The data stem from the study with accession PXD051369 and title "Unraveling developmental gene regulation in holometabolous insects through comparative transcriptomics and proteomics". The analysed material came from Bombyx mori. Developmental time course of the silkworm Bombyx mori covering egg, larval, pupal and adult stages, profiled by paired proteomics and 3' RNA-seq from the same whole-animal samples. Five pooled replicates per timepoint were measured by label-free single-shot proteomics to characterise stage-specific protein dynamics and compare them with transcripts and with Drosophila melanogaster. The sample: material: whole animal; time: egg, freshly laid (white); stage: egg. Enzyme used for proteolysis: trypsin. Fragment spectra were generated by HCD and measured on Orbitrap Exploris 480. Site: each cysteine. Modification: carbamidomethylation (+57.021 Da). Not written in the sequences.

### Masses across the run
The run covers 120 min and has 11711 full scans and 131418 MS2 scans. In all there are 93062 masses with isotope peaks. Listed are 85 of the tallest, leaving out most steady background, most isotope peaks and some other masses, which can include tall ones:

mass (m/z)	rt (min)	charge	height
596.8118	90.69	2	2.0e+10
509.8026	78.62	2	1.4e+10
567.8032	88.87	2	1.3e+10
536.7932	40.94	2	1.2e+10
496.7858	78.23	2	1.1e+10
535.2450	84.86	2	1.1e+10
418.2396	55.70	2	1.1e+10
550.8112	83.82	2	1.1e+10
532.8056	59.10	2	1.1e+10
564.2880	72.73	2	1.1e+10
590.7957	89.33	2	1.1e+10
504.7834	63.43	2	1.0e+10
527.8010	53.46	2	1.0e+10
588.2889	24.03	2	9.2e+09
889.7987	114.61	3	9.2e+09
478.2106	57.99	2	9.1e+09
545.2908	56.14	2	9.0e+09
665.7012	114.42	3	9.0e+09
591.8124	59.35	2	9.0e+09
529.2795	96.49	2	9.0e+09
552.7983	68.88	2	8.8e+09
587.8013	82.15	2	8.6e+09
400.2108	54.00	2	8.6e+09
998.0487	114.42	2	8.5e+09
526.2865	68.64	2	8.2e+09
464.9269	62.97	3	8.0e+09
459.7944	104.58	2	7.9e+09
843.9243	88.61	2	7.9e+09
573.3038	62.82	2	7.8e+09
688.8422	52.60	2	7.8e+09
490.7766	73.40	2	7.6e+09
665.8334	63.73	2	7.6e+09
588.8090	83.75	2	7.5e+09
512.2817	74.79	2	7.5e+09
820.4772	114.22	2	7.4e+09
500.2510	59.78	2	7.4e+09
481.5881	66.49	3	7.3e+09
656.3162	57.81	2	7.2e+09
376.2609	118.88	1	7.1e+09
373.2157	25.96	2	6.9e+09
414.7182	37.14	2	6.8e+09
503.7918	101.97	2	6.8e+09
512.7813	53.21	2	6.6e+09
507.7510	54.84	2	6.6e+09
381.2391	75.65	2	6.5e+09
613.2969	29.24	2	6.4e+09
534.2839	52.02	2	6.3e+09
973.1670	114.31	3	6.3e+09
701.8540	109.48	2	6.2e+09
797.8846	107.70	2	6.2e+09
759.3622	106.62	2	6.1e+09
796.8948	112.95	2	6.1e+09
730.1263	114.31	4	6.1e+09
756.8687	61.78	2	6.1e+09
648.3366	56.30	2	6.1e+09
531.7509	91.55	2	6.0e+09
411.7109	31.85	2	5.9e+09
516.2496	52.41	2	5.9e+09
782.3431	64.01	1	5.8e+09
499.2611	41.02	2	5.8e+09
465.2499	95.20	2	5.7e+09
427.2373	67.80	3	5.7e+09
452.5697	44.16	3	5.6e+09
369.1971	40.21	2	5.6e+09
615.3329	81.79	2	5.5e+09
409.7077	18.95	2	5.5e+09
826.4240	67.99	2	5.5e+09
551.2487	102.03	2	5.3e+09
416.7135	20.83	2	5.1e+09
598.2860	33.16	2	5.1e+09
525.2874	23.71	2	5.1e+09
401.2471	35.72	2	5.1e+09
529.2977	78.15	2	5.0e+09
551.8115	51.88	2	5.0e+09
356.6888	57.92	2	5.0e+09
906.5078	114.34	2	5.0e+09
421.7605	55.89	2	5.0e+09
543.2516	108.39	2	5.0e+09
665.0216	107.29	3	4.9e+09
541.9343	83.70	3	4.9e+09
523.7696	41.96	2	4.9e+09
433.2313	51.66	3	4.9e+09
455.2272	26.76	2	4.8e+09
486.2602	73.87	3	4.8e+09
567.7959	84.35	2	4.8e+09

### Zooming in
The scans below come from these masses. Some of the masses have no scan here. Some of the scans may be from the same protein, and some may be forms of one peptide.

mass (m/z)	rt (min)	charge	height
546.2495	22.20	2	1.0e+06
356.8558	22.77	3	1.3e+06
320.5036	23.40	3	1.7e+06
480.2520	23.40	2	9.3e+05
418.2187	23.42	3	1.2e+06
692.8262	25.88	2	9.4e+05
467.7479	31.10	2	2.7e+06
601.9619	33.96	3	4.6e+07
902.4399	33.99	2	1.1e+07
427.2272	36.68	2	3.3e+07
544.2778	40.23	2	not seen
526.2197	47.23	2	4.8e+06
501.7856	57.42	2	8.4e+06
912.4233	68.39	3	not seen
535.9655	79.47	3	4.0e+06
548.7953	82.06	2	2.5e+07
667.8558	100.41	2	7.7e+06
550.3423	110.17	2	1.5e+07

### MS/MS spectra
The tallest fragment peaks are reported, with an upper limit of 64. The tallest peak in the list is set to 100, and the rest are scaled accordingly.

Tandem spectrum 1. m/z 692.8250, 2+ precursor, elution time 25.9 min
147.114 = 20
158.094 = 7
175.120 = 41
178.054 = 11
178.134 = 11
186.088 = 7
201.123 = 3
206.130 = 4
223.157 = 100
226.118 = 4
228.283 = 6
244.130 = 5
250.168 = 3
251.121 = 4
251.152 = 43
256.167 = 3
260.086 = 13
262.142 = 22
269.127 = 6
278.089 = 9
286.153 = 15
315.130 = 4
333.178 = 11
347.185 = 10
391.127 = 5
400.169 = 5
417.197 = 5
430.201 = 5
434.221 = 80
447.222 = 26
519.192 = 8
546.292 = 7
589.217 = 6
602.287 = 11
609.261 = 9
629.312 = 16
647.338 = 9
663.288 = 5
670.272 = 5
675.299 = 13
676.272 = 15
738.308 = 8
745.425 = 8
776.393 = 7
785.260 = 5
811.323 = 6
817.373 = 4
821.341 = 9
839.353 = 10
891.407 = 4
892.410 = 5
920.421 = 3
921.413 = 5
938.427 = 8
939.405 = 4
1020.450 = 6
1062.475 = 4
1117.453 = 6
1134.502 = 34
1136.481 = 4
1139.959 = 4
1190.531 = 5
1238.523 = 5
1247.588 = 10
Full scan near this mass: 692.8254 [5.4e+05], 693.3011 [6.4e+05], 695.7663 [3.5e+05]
Best candidate: HINEDETVNADK, 99%
Peak labels:
147.114 = 20 y1
158.094 = 7 internal NA-CO
175.120 = 41 n/a
178.054 = 11 n/a
178.134 = 11 n/a
186.088 = 7 internal NA
201.123 = 3 internal TV
206.130 = 4 n/a
223.157 = 100 a2
226.118 = 4 n/a
228.283 = 6 n/a
244.130 = 5 y2-H2O
250.168 = 3 n/a
251.121 = 4 n/a
251.152 = 43 b2
256.167 = 3 n/a
260.086 = 13 n/a
262.142 = 22 y2
269.127 = 6 n/a
278.089 = 9 n/a
286.153 = 15 n/a
315.130 = 4 n/a
333.178 = 11 y3
347.185 = 10 b3-H2O
391.127 = 5 n/a
400.169 = 5 n/a
417.197 = 5 n/a
430.201 = 5 y4-NH3
434.221 = 80 n/a
447.222 = 26 y4
519.192 = 8 n/a
546.292 = 7 y5
589.217 = 6 n/a
602.287 = 11 n/a
609.261 = 9 b5
629.312 = 16 n/a
647.338 = 9 y6
663.288 = 5 n/a
670.272 = 5 n/a
675.299 = 13 n/a
676.272 = 15 n/a
738.308 = 8 b6
745.425 = 8 n/a
776.393 = 7 y7
785.260 = 5 n/a
811.323 = 6 n/a
817.373 = 4 n/a
821.341 = 9 b7-H2O
839.353 = 10 b7
891.407 = 4 y8
892.410 = 5 n/a
920.421 = 3 b8-H2O
921.413 = 5 b8-NH3
938.427 = 8 b8
939.405 = 4 n/a
1020.450 = 6 y9
1062.475 = 4 n/a
1117.453 = 6 y10-NH3
1134.502 = 34 y10
1136.481 = 4 n/a
1139.959 = 4 n/a
1190.531 = 5 n/a
1238.523 = 5 b11
1247.588 = 10 y11

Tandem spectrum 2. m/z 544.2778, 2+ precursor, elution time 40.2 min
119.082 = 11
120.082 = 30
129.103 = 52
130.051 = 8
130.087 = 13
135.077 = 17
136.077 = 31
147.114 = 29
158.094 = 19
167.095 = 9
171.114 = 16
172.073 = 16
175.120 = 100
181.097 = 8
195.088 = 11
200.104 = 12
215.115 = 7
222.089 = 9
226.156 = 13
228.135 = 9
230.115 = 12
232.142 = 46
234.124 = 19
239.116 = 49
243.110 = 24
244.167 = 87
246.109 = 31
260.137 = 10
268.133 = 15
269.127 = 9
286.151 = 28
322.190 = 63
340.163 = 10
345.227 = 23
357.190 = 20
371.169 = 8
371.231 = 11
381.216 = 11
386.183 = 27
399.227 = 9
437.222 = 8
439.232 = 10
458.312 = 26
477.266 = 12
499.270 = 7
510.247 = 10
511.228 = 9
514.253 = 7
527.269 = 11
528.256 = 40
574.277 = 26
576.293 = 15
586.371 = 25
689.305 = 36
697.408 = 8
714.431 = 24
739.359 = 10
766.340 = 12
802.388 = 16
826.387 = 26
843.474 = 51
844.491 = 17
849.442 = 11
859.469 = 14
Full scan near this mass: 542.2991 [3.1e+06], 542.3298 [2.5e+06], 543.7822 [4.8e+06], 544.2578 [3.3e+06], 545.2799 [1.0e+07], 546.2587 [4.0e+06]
Best candidate: THFLETDPK, 99%
Peak labels:
119.082 = 11 n/a
120.082 = 30 immonium F
129.103 = 52 y1-H2O
130.051 = 8 n/a
130.087 = 13 y1-NH3
135.077 = 17 n/a
136.077 = 31 n/a
147.114 = 29 y1
158.094 = 19 n/a
167.095 = 9 n/a
171.114 = 16 n/a
172.073 = 16 n/a
175.120 = 100 n/a
181.097 = 8 n/a
195.088 = 11 n/a
200.104 = 12 n/a
215.115 = 7 n/a
222.089 = 9 n/a
226.156 = 13 y2-H2O
228.135 = 9 n/a
230.115 = 12 n/a
232.142 = 46 n/a
234.124 = 19 n/a
239.116 = 49 b2
243.110 = 24 n/a
244.167 = 87 y2
246.109 = 31 n/a
260.137 = 10 n/a
268.133 = 15 n/a
269.127 = 9 n/a
286.151 = 28 n/a
322.190 = 63 n/a
340.163 = 10 n/a
345.227 = 23 n/a
357.190 = 20 n/a
371.169 = 8 n/a
371.231 = 11 n/a
381.216 = 11 n/a
386.183 = 27 b3
399.227 = 9 n/a
437.222 = 8 n/a
439.232 = 10 n/a
458.312 = 26 n/a
477.266 = 12 n/a
499.270 = 7 b4
510.247 = 10 n/a
511.228 = 9 n/a
514.253 = 7 n/a
527.269 = 11 n/a
528.256 = 40 n/a
574.277 = 26 n/a
576.293 = 15 n/a
586.371 = 25 n/a
689.305 = 36 n/a
697.408 = 8 n/a
714.431 = 24 n/a
739.359 = 10 n/a
766.340 = 12 n/a
802.388 = 16 n/a
826.387 = 26 n/a
843.474 = 51 n/a
844.491 = 17 n/a
849.442 = 11 y7
859.469 = 14 n/a
Further peaks fit a co-eluting peptide: NFSYHTYR (2+, m/z 544.25): y1 175.12; y3 439.23; y4 576.29; y5 739.36; y6 826.39

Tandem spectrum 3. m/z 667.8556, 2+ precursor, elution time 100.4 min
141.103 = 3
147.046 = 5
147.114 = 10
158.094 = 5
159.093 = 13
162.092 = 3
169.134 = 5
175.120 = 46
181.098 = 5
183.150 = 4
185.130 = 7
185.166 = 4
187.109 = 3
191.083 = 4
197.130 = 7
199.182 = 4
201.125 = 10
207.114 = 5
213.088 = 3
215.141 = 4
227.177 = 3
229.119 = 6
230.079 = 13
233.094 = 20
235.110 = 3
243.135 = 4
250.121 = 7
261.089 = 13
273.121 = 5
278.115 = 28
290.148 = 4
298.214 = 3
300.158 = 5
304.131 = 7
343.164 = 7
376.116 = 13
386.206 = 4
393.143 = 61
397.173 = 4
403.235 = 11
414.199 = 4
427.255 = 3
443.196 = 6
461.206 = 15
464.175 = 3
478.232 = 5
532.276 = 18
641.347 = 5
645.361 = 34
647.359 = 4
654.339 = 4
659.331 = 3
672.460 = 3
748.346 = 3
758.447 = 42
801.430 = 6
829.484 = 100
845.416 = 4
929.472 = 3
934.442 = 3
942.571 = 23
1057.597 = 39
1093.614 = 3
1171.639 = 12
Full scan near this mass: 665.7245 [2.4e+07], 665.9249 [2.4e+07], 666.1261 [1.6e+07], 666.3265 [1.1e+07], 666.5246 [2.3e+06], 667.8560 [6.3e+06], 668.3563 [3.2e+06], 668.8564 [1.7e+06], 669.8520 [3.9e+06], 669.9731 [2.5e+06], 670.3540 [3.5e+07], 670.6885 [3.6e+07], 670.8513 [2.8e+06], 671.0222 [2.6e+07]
Best candidate: YNDIALLELDR, 99%
Peak labels:
141.103 = 3 n/a
147.046 = 5 n/a
147.114 = 10 n/a
158.094 = 5 y1-NH3
159.093 = 13 n/a
162.092 = 3 n/a
169.134 = 5 n/a
175.120 = 46 y1
181.098 = 5 n/a
183.150 = 4 n/a
185.130 = 7 internal IA
185.166 = 4 n/a
187.109 = 3 n/a
191.083 = 4 n/a
197.130 = 7 n/a
199.182 = 4 internal LL-CO
201.125 = 10 internal DI-CO
207.114 = 5 n/a
213.088 = 3 n/a
215.141 = 4 internal LE-CO
227.177 = 3 internal LL
229.119 = 6 internal DI
230.079 = 13 internal ND
233.094 = 20 n/a
235.110 = 3 n/a
243.135 = 4 internal LE
250.121 = 7 a2
261.089 = 13 b2-NH3
273.121 = 5 y2-NH3
278.115 = 28 b2
290.148 = 4 y2
298.214 = 3 internal IAL
300.158 = 5 internal DIA
304.131 = 7 n/a
343.164 = 7 internal NDI
376.116 = 13 b3-NH3
386.206 = 4 y3-NH3
393.143 = 61 b3
397.173 = 4 n/a
403.235 = 11 y3
414.199 = 4 internal NDIA
427.255 = 3 internal ALLE
443.196 = 6 n/a
461.206 = 15 n/a
464.175 = 3 n/a
478.232 = 5 n/a
532.276 = 18 y4
641.347 = 5 n/a
645.361 = 34 y5
647.359 = 4 n/a
654.339 = 4 n/a
659.331 = 3 n/a
672.460 = 3 n/a
748.346 = 3 n/a
758.447 = 42 y6
801.430 = 6 n/a
829.484 = 100 y7
845.416 = 4 n/a
929.472 = 3 n/a
934.442 = 3 n/a
942.571 = 23 y8
1057.597 = 39 y9
1093.614 = 3 n/a
1171.639 = 12 y10

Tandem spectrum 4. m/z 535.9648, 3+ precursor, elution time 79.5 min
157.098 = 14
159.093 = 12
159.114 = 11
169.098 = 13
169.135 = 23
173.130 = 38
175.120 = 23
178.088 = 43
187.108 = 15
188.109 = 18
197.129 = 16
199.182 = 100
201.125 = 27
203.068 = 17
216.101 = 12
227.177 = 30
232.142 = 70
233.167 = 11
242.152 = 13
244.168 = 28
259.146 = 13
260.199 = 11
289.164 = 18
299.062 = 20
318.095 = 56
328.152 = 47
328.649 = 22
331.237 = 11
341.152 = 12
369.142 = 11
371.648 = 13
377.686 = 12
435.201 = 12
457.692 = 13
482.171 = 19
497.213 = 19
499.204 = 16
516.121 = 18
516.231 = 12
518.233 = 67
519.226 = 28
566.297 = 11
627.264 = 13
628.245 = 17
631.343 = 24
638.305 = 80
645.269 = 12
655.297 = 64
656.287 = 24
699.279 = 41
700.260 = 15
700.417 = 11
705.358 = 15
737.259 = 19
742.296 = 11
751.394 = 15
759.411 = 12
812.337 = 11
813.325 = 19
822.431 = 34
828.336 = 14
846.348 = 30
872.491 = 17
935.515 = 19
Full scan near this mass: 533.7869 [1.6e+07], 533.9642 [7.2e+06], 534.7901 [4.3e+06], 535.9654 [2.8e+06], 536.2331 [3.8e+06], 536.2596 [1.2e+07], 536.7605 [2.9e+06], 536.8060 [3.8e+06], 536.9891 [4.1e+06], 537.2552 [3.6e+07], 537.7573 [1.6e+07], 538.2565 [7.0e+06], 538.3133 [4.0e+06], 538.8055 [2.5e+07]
Best candidate: VGVSSAGLIAIPHDNR, 90%
Peak labels:
157.098 = 14 b2
159.093 = 12 n/a
159.114 = 11 n/a
169.098 = 13 n/a
169.135 = 23 n/a
173.130 = 38 n/a
175.120 = 23 y1
178.088 = 43 n/a
187.108 = 15 n/a
188.109 = 18 n/a
197.129 = 16 n/a
199.182 = 100 n/a
201.125 = 27 n/a
203.068 = 17 n/a
216.101 = 12 n/a
227.177 = 30 n/a
232.142 = 70 n/a
233.167 = 11 n/a
242.152 = 13 n/a
244.168 = 28 n/a
259.146 = 13 n/a
260.199 = 11 n/a
289.164 = 18 y2
299.062 = 20 n/a
318.095 = 56 n/a
328.152 = 47 n/a
328.649 = 22 n/a
331.237 = 11 n/a
341.152 = 12 n/a
369.142 = 11 n/a
371.648 = 13 n/a
377.686 = 12 n/a
435.201 = 12 n/a
457.692 = 13 n/a
482.171 = 19 n/a
497.213 = 19 n/a
499.204 = 16 n/a
516.121 = 18 n/a
516.231 = 12 n/a
518.233 = 67 n/a
519.226 = 28 n/a
566.297 = 11 n/a
627.264 = 13 n/a
628.245 = 17 n/a
631.343 = 24 n/a
638.305 = 80 y5
645.269 = 12 n/a
655.297 = 64 n/a
656.287 = 24 n/a
699.279 = 41 n/a
700.260 = 15 n/a
700.417 = 11 n/a
705.358 = 15 n/a
737.259 = 19 n/a
742.296 = 11 n/a
751.394 = 15 y6
759.411 = 12 n/a
812.337 = 11 n/a
813.325 = 19 n/a
822.431 = 34 y7
828.336 = 14 n/a
846.348 = 30 n/a
872.491 = 17 n/a
935.515 = 19 y8

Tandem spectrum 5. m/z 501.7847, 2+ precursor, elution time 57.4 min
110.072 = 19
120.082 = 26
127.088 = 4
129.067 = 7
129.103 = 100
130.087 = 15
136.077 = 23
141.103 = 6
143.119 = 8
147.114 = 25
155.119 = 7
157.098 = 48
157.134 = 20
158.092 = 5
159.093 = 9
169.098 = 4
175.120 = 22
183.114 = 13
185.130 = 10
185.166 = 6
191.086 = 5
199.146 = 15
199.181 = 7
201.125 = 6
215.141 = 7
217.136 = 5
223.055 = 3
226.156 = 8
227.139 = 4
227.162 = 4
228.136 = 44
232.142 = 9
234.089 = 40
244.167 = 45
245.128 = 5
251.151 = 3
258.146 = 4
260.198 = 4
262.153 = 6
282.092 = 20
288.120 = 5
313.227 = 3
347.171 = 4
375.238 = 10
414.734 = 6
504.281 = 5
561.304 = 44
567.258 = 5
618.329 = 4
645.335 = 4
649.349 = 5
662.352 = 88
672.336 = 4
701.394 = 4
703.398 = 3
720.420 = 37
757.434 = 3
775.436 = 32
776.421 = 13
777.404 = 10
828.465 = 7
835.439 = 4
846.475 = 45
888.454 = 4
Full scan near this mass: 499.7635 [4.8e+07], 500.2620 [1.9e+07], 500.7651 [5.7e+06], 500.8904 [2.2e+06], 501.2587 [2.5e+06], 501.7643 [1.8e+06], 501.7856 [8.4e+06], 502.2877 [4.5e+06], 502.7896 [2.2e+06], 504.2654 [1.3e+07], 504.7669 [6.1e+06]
Best candidate: GVALTGEISR, 99%
Peak labels:
110.072 = 19 n/a
120.082 = 26 n/a
127.088 = 4 n/a
129.067 = 7 n/a
129.103 = 100 a2
130.087 = 15 n/a
136.077 = 23 n/a
141.103 = 6 n/a
143.119 = 8 n/a
147.114 = 25 n/a
155.119 = 7 n/a
157.098 = 48 b2
157.134 = 20 internal AL-CO
158.092 = 5 y1-NH3
159.093 = 9 n/a
169.098 = 4 n/a
175.120 = 22 y1
183.114 = 13 internal IS-H2O
185.130 = 10 internal AL
185.166 = 6 n/a
191.086 = 5 n/a
199.146 = 15 n/a
199.181 = 7 n/a
201.125 = 6 internal IS
215.141 = 7 internal LT
217.136 = 5 n/a
223.055 = 3 n/a
226.156 = 8 n/a
227.139 = 4 n/a
227.162 = 4 n/a
228.136 = 44 b3
232.142 = 9 n/a
234.089 = 40 n/a
244.167 = 45 n/a
245.128 = 5 y2-NH3
251.151 = 3 n/a
258.146 = 4 n/a
260.198 = 4 n/a
262.153 = 6 y2
282.092 = 20 n/a
288.120 = 5 internal TGE
313.227 = 3 n/a
347.171 = 4 n/a
375.238 = 10 y3
414.734 = 6 y8-H2O²⁺
504.281 = 5 y4
561.304 = 44 y5
567.258 = 5 n/a
618.329 = 4 n/a
645.335 = 4 n/a
649.349 = 5 n/a
662.352 = 88 y6
672.336 = 4 n/a
701.394 = 4 n/a
703.398 = 3 n/a
720.420 = 37 n/a
757.434 = 3 y7-H2O
775.436 = 32 y7
776.421 = 13 n/a
777.404 = 10 n/a
828.465 = 7 y8-H2O
835.439 = 4 n/a
846.475 = 45 y8
888.454 = 4 n/a

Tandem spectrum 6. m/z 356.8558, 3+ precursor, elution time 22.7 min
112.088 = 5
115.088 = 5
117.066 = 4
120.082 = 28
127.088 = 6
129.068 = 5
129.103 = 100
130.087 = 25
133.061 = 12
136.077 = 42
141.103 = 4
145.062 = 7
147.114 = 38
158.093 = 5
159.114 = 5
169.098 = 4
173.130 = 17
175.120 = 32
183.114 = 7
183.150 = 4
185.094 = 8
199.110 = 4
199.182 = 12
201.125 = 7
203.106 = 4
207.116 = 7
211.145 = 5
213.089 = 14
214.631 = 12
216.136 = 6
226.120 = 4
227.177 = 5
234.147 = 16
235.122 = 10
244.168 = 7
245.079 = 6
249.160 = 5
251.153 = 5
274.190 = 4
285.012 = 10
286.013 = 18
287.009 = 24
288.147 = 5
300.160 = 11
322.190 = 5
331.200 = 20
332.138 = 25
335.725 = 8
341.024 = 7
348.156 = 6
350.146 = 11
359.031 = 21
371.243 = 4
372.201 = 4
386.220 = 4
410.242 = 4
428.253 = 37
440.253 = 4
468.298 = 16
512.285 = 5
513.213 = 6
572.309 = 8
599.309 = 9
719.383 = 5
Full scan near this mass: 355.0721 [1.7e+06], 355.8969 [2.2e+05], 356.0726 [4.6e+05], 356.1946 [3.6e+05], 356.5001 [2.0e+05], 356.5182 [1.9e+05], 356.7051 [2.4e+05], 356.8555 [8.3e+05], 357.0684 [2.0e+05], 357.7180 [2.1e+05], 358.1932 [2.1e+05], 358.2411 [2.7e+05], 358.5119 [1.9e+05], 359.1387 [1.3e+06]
Best candidate: HPDYKPPSK, 99%
Peak labels:
112.088 = 5 n/a
115.088 = 5 n/a
117.066 = 4 n/a
120.082 = 28 n/a
127.088 = 6 n/a
129.068 = 5 n/a
129.103 = 100 y1-H2O
130.087 = 25 y1-NH3
133.061 = 12 n/a
136.077 = 42 immonium Y
141.103 = 4 n/a
145.062 = 7 n/a
147.114 = 38 y1
158.093 = 5 n/a
159.114 = 5 n/a
169.098 = 4 n/a
173.130 = 17 n/a
175.120 = 32 n/a
183.114 = 7 n/a
183.150 = 4 n/a
185.094 = 8 n/a
199.110 = 4 n/a
199.182 = 12 n/a
201.125 = 7 n/a
203.106 = 4 n/a
207.116 = 7 n/a
211.145 = 5 n/a
213.089 = 14 n/a
214.631 = 12 y4²⁺
216.136 = 6 y2-H2O
226.120 = 4 n/a
227.177 = 5 n/a
234.147 = 16 y2
235.122 = 10 b2
244.168 = 7 n/a
245.079 = 6 n/a
249.160 = 5 n/a
251.153 = 5 n/a
274.190 = 4 n/a
285.012 = 10 n/a
286.013 = 18 n/a
287.009 = 24 n/a
288.147 = 5 n/a
300.160 = 11 n/a
322.190 = 5 n/a
331.200 = 20 y3
332.138 = 25 b3-H2O
335.725 = 8 n/a
341.024 = 7 n/a
348.156 = 6 n/a
350.146 = 11 b3
359.031 = 21 n/a
371.243 = 4 n/a
372.201 = 4 n/a
386.220 = 4 n/a
410.242 = 4 y4-H2O
428.253 = 37 y4
440.253 = 4 n/a
468.298 = 16 n/a
512.285 = 5 n/a
513.213 = 6 b4
572.309 = 8 n/a
599.309 = 9 n/a
719.383 = 5 n/a

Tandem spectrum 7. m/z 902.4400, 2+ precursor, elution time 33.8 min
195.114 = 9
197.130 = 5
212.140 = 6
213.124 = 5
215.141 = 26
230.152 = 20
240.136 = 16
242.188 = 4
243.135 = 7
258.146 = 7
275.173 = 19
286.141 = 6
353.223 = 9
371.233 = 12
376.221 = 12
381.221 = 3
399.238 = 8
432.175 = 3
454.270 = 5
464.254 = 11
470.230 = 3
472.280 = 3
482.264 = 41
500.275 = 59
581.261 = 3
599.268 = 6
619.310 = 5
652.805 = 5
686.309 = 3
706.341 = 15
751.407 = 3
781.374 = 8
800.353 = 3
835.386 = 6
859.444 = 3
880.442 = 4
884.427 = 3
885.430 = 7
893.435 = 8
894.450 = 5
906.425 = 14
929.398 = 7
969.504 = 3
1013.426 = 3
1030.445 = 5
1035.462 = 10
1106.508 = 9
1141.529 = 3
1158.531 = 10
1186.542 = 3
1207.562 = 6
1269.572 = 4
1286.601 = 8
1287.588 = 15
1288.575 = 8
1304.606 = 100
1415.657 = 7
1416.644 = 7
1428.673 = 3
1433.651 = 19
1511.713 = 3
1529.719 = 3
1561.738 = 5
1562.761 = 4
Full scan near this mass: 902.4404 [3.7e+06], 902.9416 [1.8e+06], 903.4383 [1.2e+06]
Best candidate: EIKEPTAEAESNETKQ, 75%
Peak labels:
195.114 = 9 n/a
197.130 = 5 n/a
212.140 = 6 internal TK-H2O
213.124 = 5 n/a
215.141 = 26 a2
230.152 = 20 internal TK
240.136 = 16 n/a
242.188 = 4 internal IK
243.135 = 7 b2
258.146 = 7 y2-NH3
275.173 = 19 y2
286.141 = 6 n/a
353.223 = 9 b3-H2O
371.233 = 12 b3
376.221 = 12 y3
381.221 = 3 n/a
399.238 = 8 n/a
432.175 = 3 internal SNET
454.270 = 5 n/a
464.254 = 11 n/a
470.230 = 3 internal PTAEA
472.280 = 3 a4
482.264 = 41 b4-H2O
500.275 = 59 b4
581.261 = 3 n/a
599.268 = 6 internal PTAEAE
619.310 = 5 y5
652.805 = 5 y12²⁺
686.309 = 3 n/a
706.341 = 15 y6
751.407 = 3 b7-H2O
781.374 = 8 y14²⁺
800.353 = 3 n/a
835.386 = 6 y7
859.444 = 3 n/a
880.442 = 4 b8-H2O
884.427 = 3 n/a
885.430 = 7 n/a
893.435 = 8 precursor-H2O²⁺
894.450 = 5 n/a
906.425 = 14 y8
929.398 = 7 n/a
969.504 = 3 b9
1013.426 = 3 n/a
1030.445 = 5 n/a
1035.462 = 10 y9
1106.508 = 9 y10
1141.529 = 3 n/a
1158.531 = 10 n/a
1186.542 = 3 n/a
1207.562 = 6 y11
1269.572 = 4 n/a
1286.601 = 8 y12-H2O
1287.588 = 15 y12-NH3
1288.575 = 8 n/a
1304.606 = 100 y12
1415.657 = 7 y13-H2O
1416.644 = 7 y13-NH3
1428.673 = 3 b13
1433.651 = 19 y13
1511.713 = 3 b14-H2O
1529.719 = 3 b14
1561.738 = 5 y14
1562.761 = 4 n/a

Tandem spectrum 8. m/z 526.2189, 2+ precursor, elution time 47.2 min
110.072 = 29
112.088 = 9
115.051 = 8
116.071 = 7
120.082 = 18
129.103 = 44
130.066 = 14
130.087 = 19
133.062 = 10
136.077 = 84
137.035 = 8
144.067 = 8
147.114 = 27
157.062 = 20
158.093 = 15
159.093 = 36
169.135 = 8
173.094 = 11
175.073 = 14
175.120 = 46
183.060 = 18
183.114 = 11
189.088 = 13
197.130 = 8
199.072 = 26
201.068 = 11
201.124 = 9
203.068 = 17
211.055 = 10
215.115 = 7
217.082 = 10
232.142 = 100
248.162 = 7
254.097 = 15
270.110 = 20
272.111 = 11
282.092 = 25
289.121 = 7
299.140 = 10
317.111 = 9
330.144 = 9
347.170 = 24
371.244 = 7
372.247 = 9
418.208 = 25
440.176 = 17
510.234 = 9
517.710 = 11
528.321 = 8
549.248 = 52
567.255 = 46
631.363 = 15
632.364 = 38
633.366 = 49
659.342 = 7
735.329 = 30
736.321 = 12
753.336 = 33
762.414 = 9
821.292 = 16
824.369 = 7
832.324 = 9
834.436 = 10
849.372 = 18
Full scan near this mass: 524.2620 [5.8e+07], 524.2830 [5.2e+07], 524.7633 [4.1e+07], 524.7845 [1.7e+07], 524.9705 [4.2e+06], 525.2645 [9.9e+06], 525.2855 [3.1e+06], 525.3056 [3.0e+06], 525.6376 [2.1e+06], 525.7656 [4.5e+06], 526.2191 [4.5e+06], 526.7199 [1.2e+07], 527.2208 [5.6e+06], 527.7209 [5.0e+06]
Best candidate: SDNWMNER, 99%
Peak labels:
110.072 = 29 n/a
112.088 = 9 immonium R-NH3
115.051 = 8 n/a
116.071 = 7 n/a
120.082 = 18 n/a
129.103 = 44 n/a
130.066 = 14 n/a
130.087 = 19 n/a
133.062 = 10 n/a
136.077 = 84 n/a
137.035 = 8 n/a
144.067 = 8 n/a
147.114 = 27 n/a
157.062 = 20 n/a
158.093 = 15 y1-NH3
159.093 = 36 immonium W
169.135 = 8 n/a
173.094 = 11 n/a
175.073 = 14 a2
175.120 = 46 y1
183.060 = 18 n/a
183.114 = 11 n/a
189.088 = 13 n/a
197.130 = 8 n/a
199.072 = 26 n/a
201.068 = 11 n/a
201.124 = 9 n/a
203.068 = 17 b2
211.055 = 10 n/a
215.115 = 7 n/a
217.082 = 10 n/a
232.142 = 100 n/a
248.162 = 7 n/a
254.097 = 15 n/a
270.110 = 20 n/a
272.111 = 11 n/a
282.092 = 25 n/a
289.121 = 7 n/a
299.140 = 10 n/a
317.111 = 9 b3
330.144 = 9 n/a
347.170 = 24 n/a
371.244 = 7 n/a
372.247 = 9 n/a
418.208 = 25 y3
440.176 = 17 n/a
510.234 = 9 n/a
517.710 = 11 precursor-NH3²⁺
528.321 = 8 n/a
549.248 = 52 y4
567.255 = 46 n/a
631.363 = 15 n/a
632.364 = 38 n/a
633.366 = 49 n/a
659.342 = 7 n/a
735.329 = 30 y5
736.321 = 12 n/a
753.336 = 33 n/a
762.414 = 9 n/a
821.292 = 16 n/a
824.369 = 7 n/a
832.324 = 9 n/a
834.436 = 10 n/a
849.372 = 18 y6

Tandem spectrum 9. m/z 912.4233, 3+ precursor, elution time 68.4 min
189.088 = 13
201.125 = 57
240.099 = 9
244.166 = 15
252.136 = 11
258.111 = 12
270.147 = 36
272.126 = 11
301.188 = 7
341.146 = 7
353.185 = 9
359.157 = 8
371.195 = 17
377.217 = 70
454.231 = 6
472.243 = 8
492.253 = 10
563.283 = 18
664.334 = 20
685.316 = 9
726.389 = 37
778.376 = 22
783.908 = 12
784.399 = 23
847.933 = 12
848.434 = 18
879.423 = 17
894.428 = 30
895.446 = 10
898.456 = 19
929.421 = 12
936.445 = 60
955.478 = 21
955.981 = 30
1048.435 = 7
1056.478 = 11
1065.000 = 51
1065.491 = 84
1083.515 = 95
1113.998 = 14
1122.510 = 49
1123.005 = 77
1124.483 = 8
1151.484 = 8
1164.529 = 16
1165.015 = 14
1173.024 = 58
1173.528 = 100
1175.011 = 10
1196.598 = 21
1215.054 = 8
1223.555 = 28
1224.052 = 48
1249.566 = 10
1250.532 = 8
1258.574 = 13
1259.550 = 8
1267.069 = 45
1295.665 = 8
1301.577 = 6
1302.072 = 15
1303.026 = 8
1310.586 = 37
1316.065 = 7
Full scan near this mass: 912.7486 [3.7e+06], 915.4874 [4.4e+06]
Best candidate: unknown

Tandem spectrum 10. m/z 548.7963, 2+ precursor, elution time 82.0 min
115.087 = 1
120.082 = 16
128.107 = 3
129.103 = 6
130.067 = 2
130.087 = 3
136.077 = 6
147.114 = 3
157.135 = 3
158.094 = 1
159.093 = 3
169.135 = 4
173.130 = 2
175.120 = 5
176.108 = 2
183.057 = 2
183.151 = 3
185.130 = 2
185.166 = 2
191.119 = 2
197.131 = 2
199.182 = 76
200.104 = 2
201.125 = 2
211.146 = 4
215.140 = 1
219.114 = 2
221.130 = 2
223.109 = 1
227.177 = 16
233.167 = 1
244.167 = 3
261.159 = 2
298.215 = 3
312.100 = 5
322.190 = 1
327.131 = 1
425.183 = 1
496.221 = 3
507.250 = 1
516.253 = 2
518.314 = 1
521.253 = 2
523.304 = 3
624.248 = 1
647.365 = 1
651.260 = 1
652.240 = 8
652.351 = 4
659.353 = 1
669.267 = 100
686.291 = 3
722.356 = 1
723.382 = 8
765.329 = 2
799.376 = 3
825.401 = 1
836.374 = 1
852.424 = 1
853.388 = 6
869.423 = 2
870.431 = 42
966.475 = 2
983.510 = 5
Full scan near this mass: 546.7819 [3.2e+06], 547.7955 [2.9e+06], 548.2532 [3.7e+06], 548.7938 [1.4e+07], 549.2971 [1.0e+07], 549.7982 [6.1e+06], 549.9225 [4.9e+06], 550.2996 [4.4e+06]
Best candidate: no reliable match

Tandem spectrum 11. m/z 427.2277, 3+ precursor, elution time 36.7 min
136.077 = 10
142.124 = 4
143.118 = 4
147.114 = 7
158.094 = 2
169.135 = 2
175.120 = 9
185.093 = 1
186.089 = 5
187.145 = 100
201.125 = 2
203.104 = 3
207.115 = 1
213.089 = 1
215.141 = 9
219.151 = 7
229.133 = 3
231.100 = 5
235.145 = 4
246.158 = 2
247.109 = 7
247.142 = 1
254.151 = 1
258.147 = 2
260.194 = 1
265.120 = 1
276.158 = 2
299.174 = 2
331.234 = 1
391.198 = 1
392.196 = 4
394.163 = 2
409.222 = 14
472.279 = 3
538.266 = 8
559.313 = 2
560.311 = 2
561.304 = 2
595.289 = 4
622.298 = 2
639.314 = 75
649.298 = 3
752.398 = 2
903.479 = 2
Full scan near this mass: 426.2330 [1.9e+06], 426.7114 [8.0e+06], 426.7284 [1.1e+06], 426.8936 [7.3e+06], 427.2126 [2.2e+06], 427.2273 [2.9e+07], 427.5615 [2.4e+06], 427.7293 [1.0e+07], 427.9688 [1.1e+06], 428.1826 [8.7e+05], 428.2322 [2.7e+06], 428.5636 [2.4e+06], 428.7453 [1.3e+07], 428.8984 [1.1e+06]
Best candidate: no confident match

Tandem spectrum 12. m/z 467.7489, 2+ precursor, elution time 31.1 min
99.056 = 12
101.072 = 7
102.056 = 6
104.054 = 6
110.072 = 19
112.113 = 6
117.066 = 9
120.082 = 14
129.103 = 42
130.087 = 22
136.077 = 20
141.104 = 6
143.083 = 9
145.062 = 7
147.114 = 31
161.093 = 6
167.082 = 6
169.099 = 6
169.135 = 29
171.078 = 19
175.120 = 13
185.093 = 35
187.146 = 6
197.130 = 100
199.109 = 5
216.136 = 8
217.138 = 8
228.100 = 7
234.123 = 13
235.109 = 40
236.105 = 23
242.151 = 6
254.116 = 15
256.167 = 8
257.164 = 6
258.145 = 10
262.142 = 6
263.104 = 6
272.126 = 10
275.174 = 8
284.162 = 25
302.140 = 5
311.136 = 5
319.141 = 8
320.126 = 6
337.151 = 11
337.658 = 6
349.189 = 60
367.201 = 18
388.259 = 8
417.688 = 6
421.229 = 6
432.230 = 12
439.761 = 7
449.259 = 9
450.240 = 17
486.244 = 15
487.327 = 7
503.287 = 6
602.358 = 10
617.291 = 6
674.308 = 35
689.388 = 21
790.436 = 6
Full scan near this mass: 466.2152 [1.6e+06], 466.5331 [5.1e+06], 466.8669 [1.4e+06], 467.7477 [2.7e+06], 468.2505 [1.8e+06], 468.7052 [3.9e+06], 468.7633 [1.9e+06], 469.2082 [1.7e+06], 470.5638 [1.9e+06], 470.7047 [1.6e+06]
Best candidate: GSTSDVLQK, 99%
Peak labels:
99.056 = 12 n/a
101.072 = 7 immonium Q
102.056 = 6 n/a
104.054 = 6 n/a
110.072 = 19 n/a
112.113 = 6 n/a
117.066 = 9 a2
120.082 = 14 n/a
129.103 = 42 y1-H2O
130.087 = 22 y1-NH3
136.077 = 20 n/a
141.104 = 6 n/a
143.083 = 9 n/a
145.062 = 7 b2
147.114 = 31 y1
161.093 = 6 n/a
167.082 = 6 n/a
169.099 = 6 n/a
169.135 = 29 n/a
171.078 = 19 n/a
175.120 = 13 n/a
185.093 = 35 n/a
187.146 = 6 n/a
197.130 = 100 n/a
199.109 = 5 n/a
216.136 = 8 n/a
217.138 = 8 n/a
228.100 = 7 b3-H2O
234.123 = 13 n/a
235.109 = 40 n/a
236.105 = 23 n/a
242.151 = 6 n/a
254.116 = 15 n/a
256.167 = 8 n/a
257.164 = 6 y2-H2O
258.145 = 10 y2-NH3
262.142 = 6 n/a
263.104 = 6 n/a
272.126 = 10 n/a
275.174 = 8 y2
284.162 = 25 n/a
302.140 = 5 n/a
311.136 = 5 n/a
319.141 = 8 n/a
320.126 = 6 n/a
337.151 = 11 n/a
337.658 = 6 n/a
349.189 = 60 n/a
367.201 = 18 n/a
388.259 = 8 y3
417.688 = 6 n/a
421.229 = 6 n/a
432.230 = 12 n/a
439.761 = 7 n/a
449.259 = 9 n/a
450.240 = 17 n/a
486.244 = 15 n/a
487.327 = 7 y4
503.287 = 6 n/a
602.358 = 10 y5
617.291 = 6 n/a
674.308 = 35 n/a
689.388 = 21 y6
790.436 = 6 y7
Further peaks fit a co-eluting peptide: DFGMSHSR (2+, m/z 468.71): y1 175.12; b2 263.10; b3 320.13; y4 486.24; y5 617.29; y6 674.31

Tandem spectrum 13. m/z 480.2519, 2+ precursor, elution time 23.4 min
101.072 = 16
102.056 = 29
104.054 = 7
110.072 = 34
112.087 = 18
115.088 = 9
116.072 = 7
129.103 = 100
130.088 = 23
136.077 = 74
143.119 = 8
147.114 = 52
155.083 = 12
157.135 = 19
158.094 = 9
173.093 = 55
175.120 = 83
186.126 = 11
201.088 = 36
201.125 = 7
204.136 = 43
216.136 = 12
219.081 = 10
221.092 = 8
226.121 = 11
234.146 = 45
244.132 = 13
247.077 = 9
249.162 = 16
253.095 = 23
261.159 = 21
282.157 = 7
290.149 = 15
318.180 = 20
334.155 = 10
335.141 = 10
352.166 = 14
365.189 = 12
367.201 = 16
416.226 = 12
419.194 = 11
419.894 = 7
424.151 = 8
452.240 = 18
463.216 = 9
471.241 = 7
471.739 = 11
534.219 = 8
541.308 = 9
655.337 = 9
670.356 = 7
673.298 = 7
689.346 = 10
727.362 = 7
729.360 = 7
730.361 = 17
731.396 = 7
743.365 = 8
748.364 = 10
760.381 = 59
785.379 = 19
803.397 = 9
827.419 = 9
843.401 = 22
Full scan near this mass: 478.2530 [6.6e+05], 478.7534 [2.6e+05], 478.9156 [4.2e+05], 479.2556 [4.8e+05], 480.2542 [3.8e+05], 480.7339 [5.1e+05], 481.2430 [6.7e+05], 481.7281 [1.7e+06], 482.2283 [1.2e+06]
Best candidate: VGIRDEDR, 98%
Peak labels:
101.072 = 16 n/a
102.056 = 29 immonium E
104.054 = 7 n/a
110.072 = 34 n/a
112.087 = 18 immonium R-NH3
115.088 = 9 n/a
116.072 = 7 n/a
129.103 = 100 a2
130.088 = 23 n/a
136.077 = 74 n/a
143.119 = 8 n/a
147.114 = 52 n/a
155.083 = 12 n/a
157.135 = 19 n/a
158.094 = 9 y1-NH3
173.093 = 55 n/a
175.120 = 83 y1
186.126 = 11 n/a
201.088 = 36 n/a
201.125 = 7 n/a
204.136 = 43 n/a
216.136 = 12 n/a
219.081 = 10 n/a
221.092 = 8 n/a
226.121 = 11 n/a
234.146 = 45 n/a
244.132 = 13 n/a
247.077 = 9 n/a
249.162 = 16 n/a
253.095 = 23 n/a
261.159 = 21 n/a
282.157 = 7 n/a
290.149 = 15 y2
318.180 = 20 n/a
334.155 = 10 n/a
335.141 = 10 n/a
352.166 = 14 n/a
365.189 = 12 n/a
367.201 = 16 n/a
416.226 = 12 n/a
419.194 = 11 y3
419.894 = 7 n/a
424.151 = 8 n/a
452.240 = 18 n/a
463.216 = 9 n/a
471.241 = 7 precursor-H2O²⁺
471.739 = 11 precursor-NH3²⁺
534.219 = 8 y4
541.308 = 9 b5
655.337 = 9 n/a
670.356 = 7 b6
673.298 = 7 y5-NH3
689.346 = 10 n/a
727.362 = 7 n/a
729.360 = 7 n/a
730.361 = 17 n/a
731.396 = 7 n/a
743.365 = 8 n/a
748.364 = 10 n/a
760.381 = 59 n/a
785.379 = 19 b7
803.397 = 9 y6
827.419 = 9 n/a
843.401 = 22 y7-NH3

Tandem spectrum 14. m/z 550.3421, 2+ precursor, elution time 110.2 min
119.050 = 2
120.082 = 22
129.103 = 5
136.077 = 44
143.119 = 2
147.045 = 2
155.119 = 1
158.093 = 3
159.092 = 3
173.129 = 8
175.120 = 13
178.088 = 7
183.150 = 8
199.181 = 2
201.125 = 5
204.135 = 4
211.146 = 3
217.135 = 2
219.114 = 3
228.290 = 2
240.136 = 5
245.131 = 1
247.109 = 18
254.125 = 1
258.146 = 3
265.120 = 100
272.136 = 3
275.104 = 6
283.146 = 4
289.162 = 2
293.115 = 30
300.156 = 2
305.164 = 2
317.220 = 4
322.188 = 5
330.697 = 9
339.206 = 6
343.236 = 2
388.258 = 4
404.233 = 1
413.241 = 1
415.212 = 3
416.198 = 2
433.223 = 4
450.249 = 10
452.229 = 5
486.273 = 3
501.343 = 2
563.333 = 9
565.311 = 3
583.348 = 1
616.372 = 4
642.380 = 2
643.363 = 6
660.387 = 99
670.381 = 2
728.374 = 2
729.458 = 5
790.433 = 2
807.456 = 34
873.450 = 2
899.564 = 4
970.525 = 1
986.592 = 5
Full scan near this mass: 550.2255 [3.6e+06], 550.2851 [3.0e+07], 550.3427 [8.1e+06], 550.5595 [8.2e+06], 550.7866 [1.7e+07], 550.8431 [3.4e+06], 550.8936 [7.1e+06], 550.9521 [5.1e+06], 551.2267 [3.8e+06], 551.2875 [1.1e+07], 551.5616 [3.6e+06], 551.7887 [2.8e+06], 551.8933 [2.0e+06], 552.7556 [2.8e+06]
Best candidate: VASLLERRR, 45%
Peak labels:
119.050 = 2 n/a
120.082 = 22 n/a
129.103 = 5 n/a
136.077 = 44 n/a
143.119 = 2 a2
147.045 = 2 n/a
155.119 = 1 n/a
158.093 = 3 y1-NH3
159.092 = 3 n/a
173.129 = 8 n/a
175.120 = 13 y1
178.088 = 7 n/a
183.150 = 8 n/a
199.181 = 2 n/a
201.125 = 5 n/a
204.135 = 4 n/a
211.146 = 3 n/a
217.135 = 2 n/a
219.114 = 3 n/a
228.290 = 2 n/a
240.136 = 5 b3-H2O
245.131 = 1 n/a
247.109 = 18 n/a
254.125 = 1 n/a
258.146 = 3 b3
265.120 = 100 n/a
272.136 = 3 n/a
275.104 = 6 n/a
283.146 = 4 n/a
289.162 = 2 n/a
293.115 = 30 n/a
300.156 = 2 n/a
305.164 = 2 n/a
317.220 = 4 n/a
322.188 = 5 n/a
330.697 = 9 n/a
339.206 = 6 n/a
343.236 = 2 n/a
388.258 = 4 n/a
404.233 = 1 n/a
413.241 = 1 n/a
415.212 = 3 n/a
416.198 = 2 n/a
433.223 = 4 n/a
450.249 = 10 n/a
452.229 = 5 n/a
486.273 = 3 n/a
501.343 = 2 n/a
563.333 = 9 n/a
565.311 = 3 n/a
583.348 = 1 n/a
616.372 = 4 y4
642.380 = 2 n/a
643.363 = 6 n/a
660.387 = 99 n/a
670.381 = 2 n/a
728.374 = 2 n/a
729.458 = 5 y5
790.433 = 2 n/a
807.456 = 34 n/a
873.450 = 2 n/a
899.564 = 4 n/a
970.525 = 1 n/a
986.592 = 5 n/a

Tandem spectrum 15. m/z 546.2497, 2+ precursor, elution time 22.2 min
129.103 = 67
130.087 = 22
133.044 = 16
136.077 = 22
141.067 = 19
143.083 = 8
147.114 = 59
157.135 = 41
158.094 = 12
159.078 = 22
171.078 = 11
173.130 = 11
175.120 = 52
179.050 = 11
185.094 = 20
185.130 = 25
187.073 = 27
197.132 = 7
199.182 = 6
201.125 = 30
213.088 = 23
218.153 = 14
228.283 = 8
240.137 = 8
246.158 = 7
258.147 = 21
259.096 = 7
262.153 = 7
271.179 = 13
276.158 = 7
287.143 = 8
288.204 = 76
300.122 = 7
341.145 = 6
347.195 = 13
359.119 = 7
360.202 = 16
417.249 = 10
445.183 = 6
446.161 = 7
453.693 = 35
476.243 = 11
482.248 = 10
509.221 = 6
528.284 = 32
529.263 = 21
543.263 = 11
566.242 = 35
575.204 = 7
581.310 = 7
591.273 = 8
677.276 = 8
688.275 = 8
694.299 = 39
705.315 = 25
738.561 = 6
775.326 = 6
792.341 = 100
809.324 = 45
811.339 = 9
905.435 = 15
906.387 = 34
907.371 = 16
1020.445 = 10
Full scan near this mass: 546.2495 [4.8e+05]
Best candidate: ADISNDEEAK, 99%
Peak labels:
129.103 = 67 y1-H2O
130.087 = 22 y1-NH3
133.044 = 16 n/a
136.077 = 22 n/a
141.067 = 19 n/a
143.083 = 8 n/a
147.114 = 59 y1
157.135 = 41 n/a
158.094 = 12 n/a
159.078 = 22 a2
171.078 = 11 n/a
173.130 = 11 n/a
175.120 = 52 n/a
179.050 = 11 n/a
185.094 = 20 n/a
185.130 = 25 n/a
187.073 = 27 b2
197.132 = 7 n/a
199.182 = 6 n/a
201.125 = 30 y2-NH3
213.088 = 23 n/a
218.153 = 14 y2
228.283 = 8 n/a
240.137 = 8 n/a
246.158 = 7 n/a
258.147 = 21 n/a
259.096 = 7 n/a
262.153 = 7 n/a
271.179 = 13 n/a
276.158 = 7 n/a
287.143 = 8 n/a
288.204 = 76 n/a
300.122 = 7 n/a
341.145 = 6 n/a
347.195 = 13 y3
359.119 = 7 n/a
360.202 = 16 n/a
417.249 = 10 n/a
445.183 = 6 n/a
446.161 = 7 n/a
453.693 = 35 n/a
476.243 = 11 y4
482.248 = 10 n/a
509.221 = 6 n/a
528.284 = 32 n/a
529.263 = 21 n/a
543.263 = 11 n/a
566.242 = 35 n/a
575.204 = 7 n/a
581.310 = 7 n/a
591.273 = 8 y5
677.276 = 8 n/a
688.275 = 8 y6-NH3
694.299 = 39 n/a
705.315 = 25 y6
738.561 = 6 n/a
775.326 = 6 y7-NH3
792.341 = 100 y7
809.324 = 45 n/a
811.339 = 9 n/a
905.435 = 15 y8
906.387 = 34 n/a
907.371 = 16 n/a
1020.445 = 10 y9

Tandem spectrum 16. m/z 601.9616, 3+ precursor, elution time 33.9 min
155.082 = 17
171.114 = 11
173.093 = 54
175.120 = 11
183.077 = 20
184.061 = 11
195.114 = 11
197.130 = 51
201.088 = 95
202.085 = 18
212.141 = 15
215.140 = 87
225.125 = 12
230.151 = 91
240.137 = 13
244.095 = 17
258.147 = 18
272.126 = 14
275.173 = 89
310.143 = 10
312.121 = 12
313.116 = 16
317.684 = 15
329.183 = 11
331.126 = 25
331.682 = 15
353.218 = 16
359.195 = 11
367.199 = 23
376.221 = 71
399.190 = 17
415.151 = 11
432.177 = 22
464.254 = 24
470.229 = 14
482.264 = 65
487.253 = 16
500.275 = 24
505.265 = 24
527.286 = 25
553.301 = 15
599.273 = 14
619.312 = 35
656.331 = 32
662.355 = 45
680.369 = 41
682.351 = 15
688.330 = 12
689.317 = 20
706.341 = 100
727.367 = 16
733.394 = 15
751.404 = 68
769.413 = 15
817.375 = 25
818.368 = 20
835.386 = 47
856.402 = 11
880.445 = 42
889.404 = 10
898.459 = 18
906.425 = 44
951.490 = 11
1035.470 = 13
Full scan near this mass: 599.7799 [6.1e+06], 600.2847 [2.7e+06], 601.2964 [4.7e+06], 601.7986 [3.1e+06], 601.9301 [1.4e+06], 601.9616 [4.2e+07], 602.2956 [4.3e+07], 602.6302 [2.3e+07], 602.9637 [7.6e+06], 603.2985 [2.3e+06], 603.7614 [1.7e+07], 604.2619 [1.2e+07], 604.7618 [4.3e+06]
Best candidate: EIKEPTAEAESNETKQ, 75%
Peak labels:
155.082 = 17 internal TA-H2O
171.114 = 11 n/a
173.093 = 54 internal TA
175.120 = 11 n/a
183.077 = 20 internal AE-H2O
184.061 = 11 n/a
195.114 = 11 n/a
197.130 = 51 n/a
201.088 = 95 internal AE
202.085 = 18 internal SN
212.141 = 15 internal TK-H2O
215.140 = 87 a2
225.125 = 12 b2-H2O
230.151 = 91 internal TK
240.137 = 13 n/a
244.095 = 17 internal NE
258.147 = 18 y2-NH3
272.126 = 14 internal AEA
275.173 = 89 y2
310.143 = 10 n/a
312.121 = 12 n/a
313.116 = 16 internal ESN-H2O
317.684 = 15 n/a
329.183 = 11 n/a
331.126 = 25 internal ESN
331.682 = 15 n/a
353.218 = 16 b3-H2O
359.195 = 11 y3-NH3
367.199 = 23 n/a
376.221 = 71 y3
399.190 = 17 internal EPTA
415.151 = 11 n/a
432.177 = 22 internal SNET
464.254 = 24 n/a
470.229 = 14 internal PTAEA
482.264 = 65 b4-H2O
487.253 = 16 y4-H2O
500.275 = 24 b4
505.265 = 24 y4
527.286 = 25 n/a
553.301 = 15 n/a
599.273 = 14 internal PTAEAE
619.312 = 35 y5
656.331 = 32 n/a
662.355 = 45 n/a
680.369 = 41 b6-H2O
682.351 = 15 n/a
688.330 = 12 y6-H2O
689.317 = 20 y6-NH3
706.341 = 100 y6
727.367 = 16 n/a
733.394 = 15 n/a
751.404 = 68 b7-H2O
769.413 = 15 b7
817.375 = 25 y7-H2O
818.368 = 20 n/a
835.386 = 47 y7
856.402 = 11 n/a
880.445 = 42 b8-H2O
889.404 = 10 y8-NH3
898.459 = 18 b8
906.425 = 44 y8
951.490 = 11 b9-H2O
1035.470 = 13 y9

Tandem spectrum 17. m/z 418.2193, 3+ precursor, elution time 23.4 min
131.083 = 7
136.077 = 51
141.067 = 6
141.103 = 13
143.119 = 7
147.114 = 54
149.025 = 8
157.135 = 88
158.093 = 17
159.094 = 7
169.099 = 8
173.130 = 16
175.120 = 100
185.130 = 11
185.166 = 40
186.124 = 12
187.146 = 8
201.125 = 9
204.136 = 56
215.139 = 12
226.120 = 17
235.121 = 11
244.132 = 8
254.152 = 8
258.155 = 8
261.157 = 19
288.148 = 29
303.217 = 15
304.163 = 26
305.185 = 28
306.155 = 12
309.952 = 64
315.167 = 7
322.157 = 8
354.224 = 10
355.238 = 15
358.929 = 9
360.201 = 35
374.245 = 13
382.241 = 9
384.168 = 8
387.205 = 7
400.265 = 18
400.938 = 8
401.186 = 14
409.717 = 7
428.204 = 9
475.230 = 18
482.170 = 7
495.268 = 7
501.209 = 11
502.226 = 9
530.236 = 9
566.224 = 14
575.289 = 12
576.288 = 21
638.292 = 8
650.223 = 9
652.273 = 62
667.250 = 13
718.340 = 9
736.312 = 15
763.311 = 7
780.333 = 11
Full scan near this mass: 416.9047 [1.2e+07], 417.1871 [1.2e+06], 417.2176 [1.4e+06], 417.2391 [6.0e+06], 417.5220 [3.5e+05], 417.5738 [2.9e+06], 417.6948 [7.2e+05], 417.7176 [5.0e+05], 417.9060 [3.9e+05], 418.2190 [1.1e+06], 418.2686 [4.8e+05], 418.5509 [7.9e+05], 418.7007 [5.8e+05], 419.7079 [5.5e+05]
Best candidate: VIANHDNDINK, 45%
Peak labels:
131.083 = 7 y2²⁺
136.077 = 51 n/a
141.067 = 6 n/a
141.103 = 13 n/a
143.119 = 7 n/a
147.114 = 54 y1
149.025 = 8 n/a
157.135 = 88 n/a
158.093 = 17 n/a
159.094 = 7 n/a
169.099 = 8 n/a
173.130 = 16 n/a
175.120 = 100 n/a
185.130 = 11 n/a
185.166 = 40 a2
186.124 = 12 n/a
187.146 = 8 n/a
201.125 = 9 n/a
204.136 = 56 n/a
215.139 = 12 n/a
226.120 = 17 n/a
235.121 = 11 n/a
244.132 = 8 y2-NH3
254.152 = 8 n/a
258.155 = 8 n/a
261.157 = 19 y2
288.148 = 29 n/a
303.217 = 15 n/a
304.163 = 26 n/a
305.185 = 28 n/a
306.155 = 12 n/a
309.952 = 64 n/a
315.167 = 7 n/a
322.157 = 8 n/a
354.224 = 10 n/a
355.238 = 15 n/a
358.929 = 9 n/a
360.201 = 35 n/a
374.245 = 13 y3
382.241 = 9 n/a
384.168 = 8 n/a
387.205 = 7 n/a
400.265 = 18 n/a
400.938 = 8 n/a
401.186 = 14 n/a
409.717 = 7 n/a
428.204 = 9 y7²⁺
475.230 = 18 n/a
482.170 = 7 n/a
495.268 = 7 n/a
501.209 = 11 n/a
502.226 = 9 n/a
530.236 = 9 n/a
566.224 = 14 n/a
575.289 = 12 n/a
576.288 = 21 n/a
638.292 = 8 n/a
650.223 = 9 n/a
652.273 = 62 n/a
667.250 = 13 n/a
718.340 = 9 y6
736.312 = 15 n/a
763.311 = 7 n/a
780.333 = 11 n/a

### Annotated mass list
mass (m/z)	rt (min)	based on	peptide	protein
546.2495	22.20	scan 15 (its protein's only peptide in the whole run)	ADISNDEEAK	Ketoreductase domain-containing protein (A0A8R2GDF4) (rests on one peptide)
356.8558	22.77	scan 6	HPDYKPPSK	Serine protease HP21 (F5BZV1)
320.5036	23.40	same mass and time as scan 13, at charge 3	VGIRDEDR	Scavenger receptor class B member 1 (A0A8R2QS78)
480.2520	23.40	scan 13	VGIRDEDR	Scavenger receptor class B member 1 (A0A8R2QS78)
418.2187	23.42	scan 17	VIANHDNDINK (only a guess)	Uncharacterized protein (A0A8R1WQB6), if the peptide is right
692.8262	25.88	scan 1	HINEDETVNADK	Uncharacterized protein (A0A8R1WQB6)
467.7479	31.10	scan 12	GSTSDVLQK	Serine protease HP21 (F5BZV1)
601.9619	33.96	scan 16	EIKEPTAEAESNETKQ (uncertain)	-
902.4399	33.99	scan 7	EIKEPTAEAESNETKQ (uncertain)	-
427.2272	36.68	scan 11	unknown	-
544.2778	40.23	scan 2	THFLETDPK	Scavenger receptor class B member 1 (A0A8R2QS78)
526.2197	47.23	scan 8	SDNWMNER	Scavenger receptor class B member 1 (A0A8R2QS78)
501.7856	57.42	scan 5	GVALTGEISR	Serine protease HP21 (F5BZV1)
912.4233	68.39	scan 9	unknown	-
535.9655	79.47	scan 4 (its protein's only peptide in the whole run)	VGVSSAGLIAIPHDNR	WD repeat-containing protein 37 (A0A8R2AKZ0) (rests on one peptide)
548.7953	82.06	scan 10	unknown	-
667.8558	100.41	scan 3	YNDIALLELDR	Serine protease HP21 (F5BZV1)
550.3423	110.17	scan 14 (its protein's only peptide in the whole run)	VASLLERRR (only a guess)	S phase cyclin A-associated protein in the endoplasmic reticulum N-terminal domain-containing protein (A0A8R2HQ59), if the peptide is right (rests on one peptide)

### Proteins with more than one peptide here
- Scans 2, 8 and 13: 3 peptides of Scavenger receptor class B member 1 (101740730, A0A8R2QS78). These scans cover residues 231-238, 250-257 and 348-356 of its 499 residues.
- Scans 3, 5, 6 and 12: 4 peptides of Serine protease HP21 (F5BZV1). These scans cover residues 144-153, 248-267 and 303-311 of its 410 residues.